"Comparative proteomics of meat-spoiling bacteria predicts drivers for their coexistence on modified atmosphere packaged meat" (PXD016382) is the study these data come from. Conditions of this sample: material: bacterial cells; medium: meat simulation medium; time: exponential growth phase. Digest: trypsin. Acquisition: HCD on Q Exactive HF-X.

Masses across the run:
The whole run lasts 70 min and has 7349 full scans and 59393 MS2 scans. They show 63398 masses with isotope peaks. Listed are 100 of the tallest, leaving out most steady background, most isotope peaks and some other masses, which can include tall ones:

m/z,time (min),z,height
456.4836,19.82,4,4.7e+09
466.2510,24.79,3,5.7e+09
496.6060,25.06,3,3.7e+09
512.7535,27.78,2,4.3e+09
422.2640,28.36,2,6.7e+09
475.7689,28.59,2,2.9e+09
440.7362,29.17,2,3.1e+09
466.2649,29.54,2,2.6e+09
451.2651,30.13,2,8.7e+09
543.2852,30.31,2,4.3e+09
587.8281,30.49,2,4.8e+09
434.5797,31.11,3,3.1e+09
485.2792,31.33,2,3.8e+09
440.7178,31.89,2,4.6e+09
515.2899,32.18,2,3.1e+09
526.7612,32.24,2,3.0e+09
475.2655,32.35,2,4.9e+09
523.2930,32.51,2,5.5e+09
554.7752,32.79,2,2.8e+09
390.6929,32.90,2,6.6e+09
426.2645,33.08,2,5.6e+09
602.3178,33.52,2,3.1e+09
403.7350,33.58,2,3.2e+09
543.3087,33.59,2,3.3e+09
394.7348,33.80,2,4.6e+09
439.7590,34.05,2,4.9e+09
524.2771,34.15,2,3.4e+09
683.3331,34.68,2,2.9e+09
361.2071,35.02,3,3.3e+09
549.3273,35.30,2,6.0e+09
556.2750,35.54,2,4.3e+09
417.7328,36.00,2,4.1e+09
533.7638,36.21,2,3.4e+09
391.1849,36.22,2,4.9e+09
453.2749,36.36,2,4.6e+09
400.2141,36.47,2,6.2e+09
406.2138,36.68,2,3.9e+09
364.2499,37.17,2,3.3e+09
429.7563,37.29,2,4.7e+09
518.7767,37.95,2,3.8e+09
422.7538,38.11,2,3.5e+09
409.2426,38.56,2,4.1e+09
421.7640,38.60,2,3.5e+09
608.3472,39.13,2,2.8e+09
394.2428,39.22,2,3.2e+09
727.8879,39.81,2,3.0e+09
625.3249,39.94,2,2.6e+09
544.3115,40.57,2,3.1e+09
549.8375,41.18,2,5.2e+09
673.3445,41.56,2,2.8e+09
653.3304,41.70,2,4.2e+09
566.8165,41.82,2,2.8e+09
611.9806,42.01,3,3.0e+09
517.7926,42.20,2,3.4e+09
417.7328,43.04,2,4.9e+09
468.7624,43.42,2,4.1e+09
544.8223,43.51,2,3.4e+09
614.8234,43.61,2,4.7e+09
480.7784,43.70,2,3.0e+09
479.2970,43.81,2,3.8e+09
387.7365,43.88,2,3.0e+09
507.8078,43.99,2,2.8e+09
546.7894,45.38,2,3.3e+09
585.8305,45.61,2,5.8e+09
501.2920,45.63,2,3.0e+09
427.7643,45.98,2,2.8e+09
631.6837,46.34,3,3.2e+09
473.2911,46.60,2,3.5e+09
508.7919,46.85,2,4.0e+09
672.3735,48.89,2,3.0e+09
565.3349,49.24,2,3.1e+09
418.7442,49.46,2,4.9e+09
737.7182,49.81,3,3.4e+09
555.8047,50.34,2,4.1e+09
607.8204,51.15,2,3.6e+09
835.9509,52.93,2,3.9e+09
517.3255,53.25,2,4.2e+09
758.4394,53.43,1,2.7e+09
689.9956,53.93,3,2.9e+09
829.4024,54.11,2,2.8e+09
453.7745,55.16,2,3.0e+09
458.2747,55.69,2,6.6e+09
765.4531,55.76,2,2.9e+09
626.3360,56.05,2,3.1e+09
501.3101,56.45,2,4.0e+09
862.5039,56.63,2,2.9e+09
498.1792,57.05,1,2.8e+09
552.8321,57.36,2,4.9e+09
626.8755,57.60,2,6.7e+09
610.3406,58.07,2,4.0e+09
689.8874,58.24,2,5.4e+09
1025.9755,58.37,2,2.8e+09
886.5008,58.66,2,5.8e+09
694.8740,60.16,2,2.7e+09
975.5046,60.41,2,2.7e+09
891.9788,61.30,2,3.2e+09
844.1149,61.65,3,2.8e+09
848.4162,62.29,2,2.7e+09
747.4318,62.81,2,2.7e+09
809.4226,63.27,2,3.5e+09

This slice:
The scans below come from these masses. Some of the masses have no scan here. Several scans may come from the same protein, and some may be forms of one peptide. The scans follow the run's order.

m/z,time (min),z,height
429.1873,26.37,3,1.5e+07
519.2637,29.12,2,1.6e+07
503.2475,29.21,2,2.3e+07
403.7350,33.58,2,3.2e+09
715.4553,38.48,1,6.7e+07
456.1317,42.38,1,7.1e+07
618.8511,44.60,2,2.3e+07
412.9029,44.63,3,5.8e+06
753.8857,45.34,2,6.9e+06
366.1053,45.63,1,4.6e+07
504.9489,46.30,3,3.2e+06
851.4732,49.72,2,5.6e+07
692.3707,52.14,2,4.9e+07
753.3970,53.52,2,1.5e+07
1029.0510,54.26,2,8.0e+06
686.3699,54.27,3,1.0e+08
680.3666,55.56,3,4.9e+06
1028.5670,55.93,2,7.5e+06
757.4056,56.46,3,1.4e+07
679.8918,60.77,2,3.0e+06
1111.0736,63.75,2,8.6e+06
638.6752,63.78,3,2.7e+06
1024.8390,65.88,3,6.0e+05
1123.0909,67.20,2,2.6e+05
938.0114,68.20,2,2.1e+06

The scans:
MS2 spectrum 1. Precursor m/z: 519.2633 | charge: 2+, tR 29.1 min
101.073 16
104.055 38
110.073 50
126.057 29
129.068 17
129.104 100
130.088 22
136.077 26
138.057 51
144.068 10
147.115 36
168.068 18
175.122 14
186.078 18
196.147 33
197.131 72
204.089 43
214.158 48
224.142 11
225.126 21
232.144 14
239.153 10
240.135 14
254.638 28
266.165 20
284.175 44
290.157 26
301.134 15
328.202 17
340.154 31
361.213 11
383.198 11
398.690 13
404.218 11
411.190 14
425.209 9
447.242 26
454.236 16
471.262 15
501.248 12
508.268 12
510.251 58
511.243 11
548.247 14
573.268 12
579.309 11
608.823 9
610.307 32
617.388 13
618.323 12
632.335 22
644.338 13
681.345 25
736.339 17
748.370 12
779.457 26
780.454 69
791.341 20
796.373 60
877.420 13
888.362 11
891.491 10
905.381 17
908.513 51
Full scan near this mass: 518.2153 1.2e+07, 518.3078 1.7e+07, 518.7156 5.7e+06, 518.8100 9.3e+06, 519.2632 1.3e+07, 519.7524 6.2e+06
Suggested sequence: QIDAYYHK
Assignment confidence: very high
From: Shikimate dehydrogenase (NADP(+)) (aroE, A0A9Q3XTT0)
Assignments:
a1 101.073
immonium H 110.073
y1-H2O 129.104
y1-NH3 130.088
immonium Y 136.077
y1 147.115
a2 214.158
b2-H2O 224.142
b2-NH3 225.126
y2-H2O 266.165
y2 284.175
b3-NH3 340.154
y6 2+ 398.690
b4-NH3 411.190
y3 447.242
y4 610.307
y5 681.345
b6-H2O 736.339
y6 796.373

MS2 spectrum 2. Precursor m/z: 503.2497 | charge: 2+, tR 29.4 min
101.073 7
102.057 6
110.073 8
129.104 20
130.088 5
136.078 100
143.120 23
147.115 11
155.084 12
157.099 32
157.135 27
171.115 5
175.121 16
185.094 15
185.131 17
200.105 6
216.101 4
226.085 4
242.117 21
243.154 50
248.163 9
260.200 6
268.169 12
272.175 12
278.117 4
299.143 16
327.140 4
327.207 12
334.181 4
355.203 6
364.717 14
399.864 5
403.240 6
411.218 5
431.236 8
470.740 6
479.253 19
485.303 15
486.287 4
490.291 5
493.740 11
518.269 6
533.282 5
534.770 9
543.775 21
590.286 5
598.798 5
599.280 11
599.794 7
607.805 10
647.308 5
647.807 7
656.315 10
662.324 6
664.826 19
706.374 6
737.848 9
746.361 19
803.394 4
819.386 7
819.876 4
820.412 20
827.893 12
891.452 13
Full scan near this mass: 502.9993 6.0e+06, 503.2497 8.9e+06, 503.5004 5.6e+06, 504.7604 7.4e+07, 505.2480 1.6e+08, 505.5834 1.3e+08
Suggested sequence: NEMLWNAK
Assignment confidence: very low
From: Restriction endonuclease (BTBSAS_120012, A0A2X0QE30, Brochothrix thermosphacta), if the peptide is right
Assignments:
immonium E 102.057
y1-NH3 130.088
y1 147.115
a2 216.101
b2-H2O 226.085
y4 518.269
y7 891.452

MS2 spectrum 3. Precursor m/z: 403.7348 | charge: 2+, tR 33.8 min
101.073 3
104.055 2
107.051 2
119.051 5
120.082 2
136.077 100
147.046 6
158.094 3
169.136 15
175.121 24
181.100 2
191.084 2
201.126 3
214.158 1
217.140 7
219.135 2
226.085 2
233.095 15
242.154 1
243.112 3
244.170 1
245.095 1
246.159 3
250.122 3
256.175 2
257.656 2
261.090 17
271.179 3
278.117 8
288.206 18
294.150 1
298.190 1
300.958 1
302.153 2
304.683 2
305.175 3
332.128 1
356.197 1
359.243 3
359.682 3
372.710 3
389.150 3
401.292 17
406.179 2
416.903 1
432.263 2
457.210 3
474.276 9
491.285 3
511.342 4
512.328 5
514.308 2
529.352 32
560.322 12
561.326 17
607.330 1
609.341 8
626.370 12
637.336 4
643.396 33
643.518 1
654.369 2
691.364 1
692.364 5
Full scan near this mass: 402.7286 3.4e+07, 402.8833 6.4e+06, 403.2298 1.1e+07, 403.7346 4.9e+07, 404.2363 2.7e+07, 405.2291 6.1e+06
Suggested sequence: LMGAISGR via the M+2 peak
Assignment confidence: moderate
From: Nudix hydrolase domain-containing protein (C122C_1545, A0ABP2B978), if the peptide is right
Assignments:
immonium M 104.055
y1-NH3 158.094
y1 175.121
a2 217.140
b3 302.153
y4 432.263
y6 560.322
y6 isotope 561.326
y7 691.364
y7 isotope 692.364

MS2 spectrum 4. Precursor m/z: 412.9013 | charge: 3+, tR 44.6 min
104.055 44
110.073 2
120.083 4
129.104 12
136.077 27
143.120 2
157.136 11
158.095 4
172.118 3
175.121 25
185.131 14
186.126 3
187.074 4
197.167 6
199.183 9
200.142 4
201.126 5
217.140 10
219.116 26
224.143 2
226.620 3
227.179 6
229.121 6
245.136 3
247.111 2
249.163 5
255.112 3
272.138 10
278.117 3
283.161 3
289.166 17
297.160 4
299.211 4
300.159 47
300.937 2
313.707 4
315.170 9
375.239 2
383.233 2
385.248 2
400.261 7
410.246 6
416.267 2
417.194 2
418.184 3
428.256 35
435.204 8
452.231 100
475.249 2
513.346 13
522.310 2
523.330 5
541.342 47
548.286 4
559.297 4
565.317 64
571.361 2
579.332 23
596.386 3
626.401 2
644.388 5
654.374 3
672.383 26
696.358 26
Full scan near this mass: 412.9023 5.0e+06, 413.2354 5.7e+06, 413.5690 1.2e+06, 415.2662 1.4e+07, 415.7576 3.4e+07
Suggested sequence: KGELLMIYNR
Assignment confidence: very high
From: Nudix hydrolase domain-containing protein (C122C_1545, A0ABP2B978)
Assignments:
immonium M 104.055
immonium Y 136.077
y1-NH3 158.095
y1 175.121
b2 186.126
int(GE) 187.074
int(LL-CO) 199.183
int(LM-CO) 217.140
y3 2+ 226.620
int(LL) 227.179
int(LM) 245.136
y2-NH3 272.138
int(YN) 278.117
y4 2+ 283.161
y2 289.166
b3-H2O 297.160
int(GEL) 300.159
b3 315.170
a4 400.261
b4-H2O 410.246
b4 428.256
y3-NH3 435.204
y3 452.231
a5 513.346
b5-H2O 523.330
b5 541.342
y4-NH3 548.286
y4 565.317
a6 644.388
b6-H2O 654.374
b6 672.383
y5 696.358

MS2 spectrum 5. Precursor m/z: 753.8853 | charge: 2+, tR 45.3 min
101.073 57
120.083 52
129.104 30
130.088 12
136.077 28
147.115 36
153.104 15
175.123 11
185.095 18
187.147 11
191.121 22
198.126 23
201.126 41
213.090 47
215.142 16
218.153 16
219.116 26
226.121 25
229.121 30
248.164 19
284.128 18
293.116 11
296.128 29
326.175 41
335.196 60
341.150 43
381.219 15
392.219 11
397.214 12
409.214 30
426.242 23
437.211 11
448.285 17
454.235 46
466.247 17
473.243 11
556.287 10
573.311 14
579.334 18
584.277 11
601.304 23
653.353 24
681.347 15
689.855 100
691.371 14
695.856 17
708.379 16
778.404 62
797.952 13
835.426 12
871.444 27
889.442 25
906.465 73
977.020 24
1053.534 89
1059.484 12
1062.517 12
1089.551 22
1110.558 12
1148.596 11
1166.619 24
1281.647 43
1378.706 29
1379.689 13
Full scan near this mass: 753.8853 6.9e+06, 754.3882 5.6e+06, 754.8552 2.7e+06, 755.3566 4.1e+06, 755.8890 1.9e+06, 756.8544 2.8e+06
Suggested sequence: not identified

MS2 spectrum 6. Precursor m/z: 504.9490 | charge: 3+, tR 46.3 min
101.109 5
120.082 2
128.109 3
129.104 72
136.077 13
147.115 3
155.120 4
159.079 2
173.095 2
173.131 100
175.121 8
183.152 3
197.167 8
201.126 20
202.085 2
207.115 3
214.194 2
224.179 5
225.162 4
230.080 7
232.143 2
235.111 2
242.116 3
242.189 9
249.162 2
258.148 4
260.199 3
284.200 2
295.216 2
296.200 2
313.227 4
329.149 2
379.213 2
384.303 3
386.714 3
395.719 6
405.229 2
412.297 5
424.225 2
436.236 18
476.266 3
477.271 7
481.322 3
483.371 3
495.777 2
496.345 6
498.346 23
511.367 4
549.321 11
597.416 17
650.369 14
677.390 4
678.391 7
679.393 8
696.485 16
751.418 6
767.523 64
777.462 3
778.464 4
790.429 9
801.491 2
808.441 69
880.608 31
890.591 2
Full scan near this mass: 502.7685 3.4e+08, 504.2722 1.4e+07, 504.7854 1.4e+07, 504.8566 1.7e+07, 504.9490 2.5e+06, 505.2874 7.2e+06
Suggested sequence: unidentified

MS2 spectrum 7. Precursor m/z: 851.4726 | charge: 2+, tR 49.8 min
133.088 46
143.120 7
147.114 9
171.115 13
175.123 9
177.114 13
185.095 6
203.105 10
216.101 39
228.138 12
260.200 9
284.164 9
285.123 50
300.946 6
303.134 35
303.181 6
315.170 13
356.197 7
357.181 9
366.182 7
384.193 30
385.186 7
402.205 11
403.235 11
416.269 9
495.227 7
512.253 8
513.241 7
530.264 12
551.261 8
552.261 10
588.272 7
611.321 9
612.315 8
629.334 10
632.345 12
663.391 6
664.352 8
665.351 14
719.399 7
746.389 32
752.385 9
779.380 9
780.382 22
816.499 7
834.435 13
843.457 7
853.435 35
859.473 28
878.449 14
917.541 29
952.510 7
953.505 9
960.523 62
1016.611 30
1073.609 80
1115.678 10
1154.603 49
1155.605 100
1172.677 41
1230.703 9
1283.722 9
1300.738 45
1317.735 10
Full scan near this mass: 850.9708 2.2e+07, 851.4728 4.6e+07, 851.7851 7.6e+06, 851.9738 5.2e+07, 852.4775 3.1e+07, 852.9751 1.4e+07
Suggested sequence: TNSVQVLTLNSELQR
Assignment confidence: very high
From: Nudix hydrolase domain-containing protein (C122C_1545, A0ABP2B978)
Assignments:
y1 175.123
b2 216.101
int(VQ) 228.138
b3-H2O 285.123
b3 303.134
y2 303.181
int(SVQ) 315.170
b4-H2O 384.193
b4 402.205
y3 416.269
b5-H2O 512.253
b5-NH3 513.241
b5 530.264
b6-H2O 611.321
b6 629.334
y5 632.345
y6 746.389
y7 859.473
y8 960.523
y9 1073.609
y10 1172.677
y11-NH3 1283.722
y11 1300.738

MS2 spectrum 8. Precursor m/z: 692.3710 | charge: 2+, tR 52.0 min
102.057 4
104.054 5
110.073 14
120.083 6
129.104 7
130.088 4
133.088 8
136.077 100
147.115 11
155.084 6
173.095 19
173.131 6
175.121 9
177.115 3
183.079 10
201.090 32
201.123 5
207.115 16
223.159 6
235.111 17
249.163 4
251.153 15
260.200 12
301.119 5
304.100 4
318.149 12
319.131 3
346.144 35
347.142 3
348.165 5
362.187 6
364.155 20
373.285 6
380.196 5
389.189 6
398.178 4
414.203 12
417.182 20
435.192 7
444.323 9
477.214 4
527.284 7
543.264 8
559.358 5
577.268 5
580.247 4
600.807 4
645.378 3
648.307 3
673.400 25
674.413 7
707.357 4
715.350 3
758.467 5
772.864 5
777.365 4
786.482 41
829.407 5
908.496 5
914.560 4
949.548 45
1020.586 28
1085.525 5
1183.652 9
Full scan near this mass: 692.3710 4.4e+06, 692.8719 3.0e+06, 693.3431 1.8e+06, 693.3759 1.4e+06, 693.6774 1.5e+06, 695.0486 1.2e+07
Suggested sequence: EAYAYLNDAILK
Assignment confidence: very high
From: Nudix hydrolase domain-containing protein (C122C_1545, A0ABP2B978)
Assignments:
a1 102.057
y1-H2O 129.104
y1-NH3 130.088
immonium Y 136.077
y1 147.115
a2 173.095
b2-H2O 183.079
b2 201.090
int(AY-CO) 207.115
int(AY) 235.111
y2 260.200
int(NDA) 301.119
b3-H2O 346.144
b3 364.155
y3 373.285
int(YAY) 398.178
int(LNDA) 414.203
b4-H2O 417.182
b4 435.192
y4 444.323
y5 559.358
b5-H2O 580.247
y6 673.400
y7 786.482
y8 949.548
y9 1020.586
y10 1183.652

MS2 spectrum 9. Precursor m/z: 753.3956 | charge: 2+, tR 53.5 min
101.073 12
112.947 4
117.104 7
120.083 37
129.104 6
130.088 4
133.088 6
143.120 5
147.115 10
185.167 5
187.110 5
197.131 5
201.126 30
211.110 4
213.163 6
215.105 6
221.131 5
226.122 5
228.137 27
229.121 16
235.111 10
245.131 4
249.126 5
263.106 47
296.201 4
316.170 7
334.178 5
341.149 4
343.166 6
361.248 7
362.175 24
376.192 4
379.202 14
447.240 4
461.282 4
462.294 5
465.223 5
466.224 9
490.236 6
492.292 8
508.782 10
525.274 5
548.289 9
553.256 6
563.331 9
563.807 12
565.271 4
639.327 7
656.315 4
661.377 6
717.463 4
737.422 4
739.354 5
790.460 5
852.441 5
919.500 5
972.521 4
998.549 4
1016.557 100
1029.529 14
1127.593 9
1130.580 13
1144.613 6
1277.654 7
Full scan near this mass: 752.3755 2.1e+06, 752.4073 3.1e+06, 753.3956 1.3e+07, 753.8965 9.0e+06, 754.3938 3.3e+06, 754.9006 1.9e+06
Suggested sequence: FDVQPENLAMTIK
Assignment confidence: very high
From: Shikimate dehydrogenase (NADP(+)) (aroE, A0A9Q3XTT0)
Assignments:
immonium Q 101.073
immonium F 120.083
y1-H2O 129.104
y1-NH3 130.088
y1 147.115
int(DV-CO) 187.110
int(DV) 215.105
int(QP) 226.122
int(VQ) 228.137
a2 235.111
b2 263.106
int(LAM) 316.170
a3 334.178
int(PEN) 341.149
int(DVQ) 343.166
y3 361.248
b3 362.175
b4 490.236
y4 492.292
y9 2+ 508.782
int(PENLA) 525.274
y5 563.331
y10-H2O 2+ 563.807
int(PENLAM) 656.315
y7 790.460
y8 919.500
y9-H2O 998.549
y9 1016.557
y10-NH3 1127.593
y10 1144.613

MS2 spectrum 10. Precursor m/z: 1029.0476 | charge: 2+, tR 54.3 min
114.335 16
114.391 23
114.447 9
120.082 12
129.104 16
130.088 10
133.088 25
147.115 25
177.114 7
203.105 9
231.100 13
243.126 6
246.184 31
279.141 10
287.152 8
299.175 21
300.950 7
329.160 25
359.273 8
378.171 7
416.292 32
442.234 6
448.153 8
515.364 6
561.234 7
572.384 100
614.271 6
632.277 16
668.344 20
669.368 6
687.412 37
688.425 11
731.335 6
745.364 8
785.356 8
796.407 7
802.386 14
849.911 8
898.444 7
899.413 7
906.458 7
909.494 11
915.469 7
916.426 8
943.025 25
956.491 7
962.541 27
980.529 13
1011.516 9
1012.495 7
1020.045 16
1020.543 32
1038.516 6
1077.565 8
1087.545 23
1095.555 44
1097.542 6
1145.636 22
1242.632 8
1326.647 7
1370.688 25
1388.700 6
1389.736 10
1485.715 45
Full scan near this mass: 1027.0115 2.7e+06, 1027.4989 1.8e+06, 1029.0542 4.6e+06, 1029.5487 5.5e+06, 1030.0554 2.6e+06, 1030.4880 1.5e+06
Suggested sequence: GDRPLEGALADFQN(deam)GVGLVK
Assignment confidence: very high
From: Exodeoxyribonuclease 7 small subunit (xseB, A0A9Q3SXJ4)
Assignments:
immonium F 120.082
y1-H2O 129.104
y1-NH3 130.088
y1 147.115
y2 246.184
b3 329.160
y3 359.273
y4 416.292
y5 515.364
y6 572.384
b6 668.344
y7 687.412
b8 796.407
b17 2+ 849.911
b18 2+ 906.458
b9 909.494
y18 2+ 943.025
y9 962.541
b10 980.529
precursor-H2O 2+ 1020.045
precursor-NH3 2+ 1020.543
y10 1077.565
b11 1095.555
b12 1242.632
b13 1370.688
b14 1485.715

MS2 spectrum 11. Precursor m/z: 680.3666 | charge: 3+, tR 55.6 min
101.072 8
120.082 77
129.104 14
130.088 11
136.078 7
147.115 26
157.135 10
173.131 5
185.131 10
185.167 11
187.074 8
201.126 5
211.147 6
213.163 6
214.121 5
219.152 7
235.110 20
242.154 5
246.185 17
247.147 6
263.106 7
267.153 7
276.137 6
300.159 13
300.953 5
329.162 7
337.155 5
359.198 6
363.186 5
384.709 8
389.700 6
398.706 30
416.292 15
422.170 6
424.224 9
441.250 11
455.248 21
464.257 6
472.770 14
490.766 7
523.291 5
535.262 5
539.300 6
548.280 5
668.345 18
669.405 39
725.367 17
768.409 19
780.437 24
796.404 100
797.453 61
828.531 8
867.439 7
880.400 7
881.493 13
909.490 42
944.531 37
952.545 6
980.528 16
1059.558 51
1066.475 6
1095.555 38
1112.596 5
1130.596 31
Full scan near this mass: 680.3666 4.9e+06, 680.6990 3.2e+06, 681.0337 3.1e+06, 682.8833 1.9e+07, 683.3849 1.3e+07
Relative to scan 10, this peptide measures about 18.00 Da lighter. Recurring here: that scan's b6, b8, b9, b10, b11, y1, y2 and y4. Moved by the same mass: that scan's y7 to 669.405, y9 to 944.531, y10 to 1059.558.
Suggested sequence: GDRPLEGALADFQN(-nh3)GVGLVK
Assignment confidence: moderate
From: Exodeoxyribonuclease 7 small subunit (xseB, A0A9Q3SXJ4), if the peptide is right
Assignments:
immonium Q 101.072
immonium F 120.082
y1-H2O 129.104
y1-NH3 130.088
y1 147.115
int(AL-CO) 157.135
int(AL) 185.131
int(LV-CO) 185.167
int(EG) 187.074
int(PL) 211.147
int(LV) 213.163
int(GVG) 214.121
int(DF-CO) 235.110
int(GAL) 242.154
y2 246.185
int(DF) 263.106
int(FQ) 276.137
int(LEG) 300.159
b3 329.162
b7 2+ 363.186
b8-H2O 2+ 389.700
b8 2+ 398.706
y4 416.292
b9 2+ 455.248
y9-NH3 2+ 464.257
y9 2+ 472.770
b10 2+ 490.766
b5 539.300
b11 2+ 548.280
b6 668.345
y7 669.405
b7 725.367
a8 768.409
y8-NH3 780.437
b8 796.404
a9 881.493
b9 909.490
y9 944.531
b10 980.528
y10 1059.558
b11 1095.555
y11-H2O 1112.596
y11 1130.596

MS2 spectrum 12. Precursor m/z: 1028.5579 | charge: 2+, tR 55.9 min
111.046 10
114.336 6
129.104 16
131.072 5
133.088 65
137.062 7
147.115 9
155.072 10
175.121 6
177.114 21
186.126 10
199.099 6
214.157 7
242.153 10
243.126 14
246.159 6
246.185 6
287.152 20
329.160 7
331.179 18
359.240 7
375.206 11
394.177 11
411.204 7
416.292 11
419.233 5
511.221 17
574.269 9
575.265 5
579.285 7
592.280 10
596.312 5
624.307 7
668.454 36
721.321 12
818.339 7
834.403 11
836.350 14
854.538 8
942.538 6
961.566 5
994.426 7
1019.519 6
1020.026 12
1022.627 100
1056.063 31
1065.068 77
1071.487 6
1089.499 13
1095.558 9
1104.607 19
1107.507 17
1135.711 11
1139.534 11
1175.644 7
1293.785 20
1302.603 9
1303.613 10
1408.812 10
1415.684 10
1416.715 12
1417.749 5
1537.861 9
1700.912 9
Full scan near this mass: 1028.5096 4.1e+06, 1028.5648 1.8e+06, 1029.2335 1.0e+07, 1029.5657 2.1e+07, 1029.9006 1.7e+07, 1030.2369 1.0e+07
Against scan 10, the neutral mass is about 0.98 Da lighter. The peaks in common include that scan's b3, b11, y1, y2 and y4. Shifted by that mass, divided by the ion's charge: that scan's y9 to 961.566, y18 2+ to 942.538.
Suggested sequence: GDRPLEGALADFQNGVGLVK
Assignment confidence: high
From: Exodeoxyribonuclease 7 small subunit (xseB, A0A9Q3SXJ4)
Assignments:
y1-H2O 129.104
y1 147.115
y2 246.185
b3 329.160
y4 416.292
y18 2+ 942.538
y9 961.566
b11 1095.558

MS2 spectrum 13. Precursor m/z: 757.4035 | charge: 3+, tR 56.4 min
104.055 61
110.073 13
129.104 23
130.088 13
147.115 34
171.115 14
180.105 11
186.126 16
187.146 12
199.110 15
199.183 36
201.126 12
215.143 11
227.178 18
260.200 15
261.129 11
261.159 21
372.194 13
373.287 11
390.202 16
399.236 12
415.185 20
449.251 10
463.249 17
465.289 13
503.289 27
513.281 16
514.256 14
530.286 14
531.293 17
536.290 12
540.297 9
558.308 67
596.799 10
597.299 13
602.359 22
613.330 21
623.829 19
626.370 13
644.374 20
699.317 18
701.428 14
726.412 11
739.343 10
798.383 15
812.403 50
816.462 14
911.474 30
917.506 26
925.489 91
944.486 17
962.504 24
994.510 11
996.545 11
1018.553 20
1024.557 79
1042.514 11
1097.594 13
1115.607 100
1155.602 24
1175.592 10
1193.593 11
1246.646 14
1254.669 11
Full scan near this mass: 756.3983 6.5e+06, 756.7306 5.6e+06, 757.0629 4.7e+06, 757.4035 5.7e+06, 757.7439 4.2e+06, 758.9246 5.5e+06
Suggested sequence: IIGHDFELVMPTTDVVIENK
Assignment confidence: very high
From: Nudix hydrolase domain-containing protein (C122C_1545, A0ABP2B978)
Assignments:
immonium M 104.055
immonium H 110.073
y1-H2O 129.104
y1-NH3 130.088
y1 147.115
int(IG) 171.115
int(PT) 199.110
a2 199.183
b2 227.178
y2 261.159
y3-H2O 372.194
y3 390.202
int(PTTD) 415.185
b8 2+ 463.249
y4 503.289
int(PTTDV) 514.256
b5 536.290
y10 2+ 558.308
y5 602.359
int(PTTDVV) 613.330
y11 2+ 623.829
y6 701.428
b7 812.403
y7 816.462
y8 917.506
b8 925.489
y9 1018.553
b9 1024.557
y10-H2O 1097.594
y10 1115.607
b10 1155.602
y11 1246.646

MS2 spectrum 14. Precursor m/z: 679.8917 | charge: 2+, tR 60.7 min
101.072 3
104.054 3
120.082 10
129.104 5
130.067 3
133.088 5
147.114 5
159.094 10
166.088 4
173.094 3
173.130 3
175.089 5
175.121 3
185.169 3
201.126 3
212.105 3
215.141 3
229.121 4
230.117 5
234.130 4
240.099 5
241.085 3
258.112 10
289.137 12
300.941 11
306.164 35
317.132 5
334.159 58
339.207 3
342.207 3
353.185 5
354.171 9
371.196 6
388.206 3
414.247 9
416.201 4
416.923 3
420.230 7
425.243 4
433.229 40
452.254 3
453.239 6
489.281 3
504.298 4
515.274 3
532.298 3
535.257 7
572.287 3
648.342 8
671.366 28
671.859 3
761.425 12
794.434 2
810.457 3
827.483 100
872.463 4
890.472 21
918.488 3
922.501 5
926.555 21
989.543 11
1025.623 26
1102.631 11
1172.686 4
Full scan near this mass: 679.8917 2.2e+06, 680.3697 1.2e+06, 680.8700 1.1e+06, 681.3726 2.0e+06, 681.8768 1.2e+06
Suggested sequence: WFVVPQLSGLGR
Assignment confidence: very high
From: Nudix hydrolase domain-containing protein (C122C_1545, A0ABP2B978)
Assignments:
immonium Q 101.072
immonium F 120.082
immonium W 159.094
int(LS-CO) 173.130
y1 175.121
int(LS) 201.126
a2 306.164
b2 334.159
int(PQL) 339.207
y8 2+ 414.247
b3 433.229
y5 489.281
b4 532.298
y8-NH3 810.457
y8 827.483
y9 926.555
y10 1025.623
y11 1172.686

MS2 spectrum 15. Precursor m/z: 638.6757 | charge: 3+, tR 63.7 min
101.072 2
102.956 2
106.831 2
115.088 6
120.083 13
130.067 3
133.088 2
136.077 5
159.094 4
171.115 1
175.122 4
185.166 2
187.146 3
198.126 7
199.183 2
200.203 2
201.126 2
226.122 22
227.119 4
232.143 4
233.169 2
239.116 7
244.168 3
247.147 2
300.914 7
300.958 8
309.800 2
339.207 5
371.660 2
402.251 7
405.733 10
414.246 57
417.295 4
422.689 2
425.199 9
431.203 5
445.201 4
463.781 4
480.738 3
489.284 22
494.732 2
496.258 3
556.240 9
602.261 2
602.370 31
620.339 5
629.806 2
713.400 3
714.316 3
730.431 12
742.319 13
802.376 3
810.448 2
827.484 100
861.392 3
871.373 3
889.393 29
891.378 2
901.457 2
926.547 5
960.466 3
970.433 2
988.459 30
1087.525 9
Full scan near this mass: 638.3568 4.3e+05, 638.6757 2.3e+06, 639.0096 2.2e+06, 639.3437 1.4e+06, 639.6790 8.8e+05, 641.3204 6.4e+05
Relative to scan 14, this peptide measures about 555.24 Da heavier. The peaks in common include scan 14's y1, y5, y8, y8 2+ and y9. Shifted by that mass: that scan's b2 to 889.393 (b6 here), b3 to 988.459 (b7 here), b4 to 1087.525 (b8 here).
Suggested sequence: THWMWFVVPQLSGLGR
Assignment confidence: very high
From: Nudix hydrolase domain-containing protein (C122C_1545, A0ABP2B978)
Assignments:
immonium Q 101.072
immonium F 120.083
immonium W 159.094
int(GL) 171.115
y1 175.122
int(PQ-CO) 198.126
int(LS) 201.126
int(PQ) 226.122
y2 232.143
b2 239.116
int(FV) 247.147
int(PQL) 339.207
b5 2+ 371.660
y4 402.251
y8-NH3 2+ 405.733
y8 2+ 414.246
b3 425.199
b6 2+ 445.201
y9 2+ 463.781
y5 489.284
b7 2+ 494.732
b4 556.240
y6 602.370
y7-NH3 713.400
y7 730.431
b5 742.319
y8-NH3 810.448
y8 827.484
a6 861.392
b6-H2O 871.373
b6 889.393
y9 926.547
a7 960.466
b7 988.459
b8 1087.525

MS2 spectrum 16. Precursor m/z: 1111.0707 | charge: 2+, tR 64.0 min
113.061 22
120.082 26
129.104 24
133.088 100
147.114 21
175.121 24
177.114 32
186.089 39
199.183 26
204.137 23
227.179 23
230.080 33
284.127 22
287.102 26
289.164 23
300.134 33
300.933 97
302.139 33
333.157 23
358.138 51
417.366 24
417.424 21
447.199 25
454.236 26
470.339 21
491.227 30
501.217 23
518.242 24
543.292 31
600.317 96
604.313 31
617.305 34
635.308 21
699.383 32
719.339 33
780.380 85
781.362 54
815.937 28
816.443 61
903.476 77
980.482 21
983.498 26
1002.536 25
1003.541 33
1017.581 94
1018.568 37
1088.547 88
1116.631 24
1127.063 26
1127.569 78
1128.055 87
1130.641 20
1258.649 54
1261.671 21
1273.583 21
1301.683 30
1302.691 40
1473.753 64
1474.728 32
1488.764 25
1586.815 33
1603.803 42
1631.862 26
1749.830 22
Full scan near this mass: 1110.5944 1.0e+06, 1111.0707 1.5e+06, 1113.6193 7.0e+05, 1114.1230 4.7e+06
Suggested sequence: ETAVAYLSQGIGQLADLSDNR
Assignment confidence: very high
From: Shikimate dehydrogenase (NADP(+)) (aroE, A0A9Q3XTT0)
Assignments:
y1 175.121
b3-H2O 284.127
y2 289.164
b3 302.139
b5-H2O 454.236
y4 491.227
y5 604.313
b6-H2O 617.305
b6 635.308
y6 719.339
y8 903.476
y10 1088.547
y12 1258.649
y14 1473.753
y15 1586.815

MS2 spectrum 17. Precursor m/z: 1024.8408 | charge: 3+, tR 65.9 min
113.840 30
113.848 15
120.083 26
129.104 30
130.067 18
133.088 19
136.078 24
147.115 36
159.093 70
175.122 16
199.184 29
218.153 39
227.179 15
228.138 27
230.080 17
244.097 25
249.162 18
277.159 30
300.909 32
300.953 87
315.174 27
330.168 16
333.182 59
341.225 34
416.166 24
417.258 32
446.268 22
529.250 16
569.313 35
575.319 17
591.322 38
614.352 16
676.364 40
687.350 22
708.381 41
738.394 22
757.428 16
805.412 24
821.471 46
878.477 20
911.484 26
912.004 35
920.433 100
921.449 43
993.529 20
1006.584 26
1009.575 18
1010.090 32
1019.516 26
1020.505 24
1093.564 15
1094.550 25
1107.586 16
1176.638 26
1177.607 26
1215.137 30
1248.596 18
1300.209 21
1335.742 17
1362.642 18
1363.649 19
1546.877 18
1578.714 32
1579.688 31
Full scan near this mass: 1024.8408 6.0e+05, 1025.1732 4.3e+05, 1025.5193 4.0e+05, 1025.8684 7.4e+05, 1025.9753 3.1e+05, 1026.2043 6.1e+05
Suggested sequence: LYTNVFLLNDWLSEDNNVDETEIDAK via the M+2 peak
Assignment confidence: moderate
From: Nudix hydrolase domain-containing protein (C122C_1545, A0ABP2B978), if the peptide is right
Assignments:
immonium F 120.083
y1-H2O 129.104
immonium Y 136.078
y1 147.115
immonium W 159.093
y2 218.153
a2 249.162
b2 277.159
y3-H2O 315.174
y6-NH3 2+ 330.168
y3 333.182
int(LLN) 341.225
int(NDW) 416.166
y4 446.268
int(LNDW) 529.250
b5 591.322
y6 676.364
b6 738.394
y7 805.412
y8 920.433
y14 1578.714

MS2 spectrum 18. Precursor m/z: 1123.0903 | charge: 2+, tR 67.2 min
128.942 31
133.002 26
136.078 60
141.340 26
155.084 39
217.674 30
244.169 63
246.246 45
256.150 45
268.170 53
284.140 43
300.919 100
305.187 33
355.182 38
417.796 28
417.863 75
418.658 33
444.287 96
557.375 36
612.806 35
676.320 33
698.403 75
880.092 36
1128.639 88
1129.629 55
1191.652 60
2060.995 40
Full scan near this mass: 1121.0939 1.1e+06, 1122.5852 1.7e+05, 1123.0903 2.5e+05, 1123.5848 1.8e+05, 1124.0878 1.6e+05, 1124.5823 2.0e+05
Suggested sequence: no reliable match

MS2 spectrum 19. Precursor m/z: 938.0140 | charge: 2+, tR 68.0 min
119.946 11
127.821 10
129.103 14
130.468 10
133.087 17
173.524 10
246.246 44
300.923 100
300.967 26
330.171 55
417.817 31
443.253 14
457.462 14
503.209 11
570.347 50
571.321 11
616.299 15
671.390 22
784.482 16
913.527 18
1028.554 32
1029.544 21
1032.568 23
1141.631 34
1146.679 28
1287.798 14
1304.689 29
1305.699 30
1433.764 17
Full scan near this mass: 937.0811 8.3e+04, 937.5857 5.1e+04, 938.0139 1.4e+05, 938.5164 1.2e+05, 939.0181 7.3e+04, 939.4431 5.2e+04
Suggested sequence: TDIIQYLDELTPLANR
Assignment confidence: high
From: Shikimate dehydrogenase (NADP(+)) (aroE, A0A9Q3XTT0)
Assignments:
b3 330.171
b4 443.253
y5 570.347
y10 2+ 571.321
y6 671.390
y7 784.482
y8 913.527
y9 1028.554
y10 1141.631
y11 1304.689
b11 1305.699

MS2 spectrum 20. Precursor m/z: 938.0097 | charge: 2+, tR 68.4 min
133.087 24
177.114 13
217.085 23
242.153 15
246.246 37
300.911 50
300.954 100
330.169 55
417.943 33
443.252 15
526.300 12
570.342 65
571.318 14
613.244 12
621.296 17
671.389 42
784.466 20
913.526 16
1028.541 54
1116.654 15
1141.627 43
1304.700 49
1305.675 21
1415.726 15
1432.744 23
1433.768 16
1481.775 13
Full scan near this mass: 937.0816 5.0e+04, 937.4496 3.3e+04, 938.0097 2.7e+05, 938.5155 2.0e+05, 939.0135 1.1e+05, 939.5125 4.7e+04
The same precursor as scan 19 and at about the same time. Shared peaks include that scan's b11, y5, y6, y7, y8, y9, y10 and y11.
Suggested sequence: TDIIQYLDELTPLANR
Assignment confidence: very high
From: Shikimate dehydrogenase (NADP(+)) (aroE, A0A9Q3XTT0)
Assignments:
b2 217.085
int(IQ) 242.153
b3 330.169
b4 443.252
y5 570.342
b5 571.318
y6 671.389
y7 784.466
y8 913.526
y9 1028.541
y10 1141.627
y11 1304.700
b11 1305.675
y12-NH3 1415.726
y12 1432.744

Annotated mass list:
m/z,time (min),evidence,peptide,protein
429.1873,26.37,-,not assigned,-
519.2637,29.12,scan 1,QIDAYYHK,aroE
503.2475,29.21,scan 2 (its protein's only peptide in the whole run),NEMLWNAK (only a guess),"Restriction endonuclease (A0A2X0QE30), if the peptide is right (rests on one peptide)"
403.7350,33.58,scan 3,LMGAISGR via the M+2 peak (uncertain),"Nudix hydrolase domain-containing protein (A0ABP2B978), if the peptide is right"
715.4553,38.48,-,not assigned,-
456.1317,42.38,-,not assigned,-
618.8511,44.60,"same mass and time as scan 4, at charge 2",KGELLMIYNR,Nudix hydrolase domain-containing protein (A0ABP2B978)
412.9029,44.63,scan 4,KGELLMIYNR,Nudix hydrolase domain-containing protein (A0ABP2B978)
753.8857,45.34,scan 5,not assigned,-
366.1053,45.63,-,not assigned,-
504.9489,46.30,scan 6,not assigned,-
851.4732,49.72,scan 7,TNSVQVLTLNSELQR,Nudix hydrolase domain-containing protein (A0ABP2B978)
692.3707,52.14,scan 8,EAYAYLNDAILK,Nudix hydrolase domain-containing protein (A0ABP2B978)
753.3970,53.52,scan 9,FDVQPENLAMTIK,aroE
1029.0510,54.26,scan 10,GDRPLEGALADFQN(deam)GVGLVK,xseB
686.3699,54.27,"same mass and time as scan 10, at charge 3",GDRPLEGALADFQN(deam)GVGLVK,xseB
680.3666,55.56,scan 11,GDRPLEGALADFQN(-nh3)GVGLVK (uncertain),"xseB, if the peptide is right"
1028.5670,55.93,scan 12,GDRPLEGALADFQNGVGLVK,xseB
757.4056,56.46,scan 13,IIGHDFELVMPTTDVVIENK,Nudix hydrolase domain-containing protein (A0ABP2B978)
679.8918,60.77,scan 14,WFVVPQLSGLGR,Nudix hydrolase domain-containing protein (A0ABP2B978)
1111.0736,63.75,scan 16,ETAVAYLSQGIGQLADLSDNR,aroE
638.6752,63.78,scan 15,THWMWFVVPQLSGLGR,Nudix hydrolase domain-containing protein (A0ABP2B978)
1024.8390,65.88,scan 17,LYTNVFLLNDWLSEDNNVDETEIDAK via the M+2 peak (uncertain),"Nudix hydrolase domain-containing protein (A0ABP2B978), if the peptide is right"
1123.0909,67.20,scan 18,not assigned,-
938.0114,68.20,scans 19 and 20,TDIIQYLDELTPLANR,aroE

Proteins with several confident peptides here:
- Scans 1, 9, 16, 19 and 20: 4 peptides of Shikimate dehydrogenase (NADP(+)) (aroE, A0A9Q3XTT0). These scans cover residues 28-48, 66-81 and 156-176 of its 275 residues.
- Scans 4, 7, 8, 13, 14 and 15: 6 peptides of Nudix hydrolase domain-containing protein (C122C_1545, A0ABP2B978). These scans cover residues 14-43, 160-174, 203-218 and 232-243 of its 310 residues. Scans 3 and 17 may belong here too.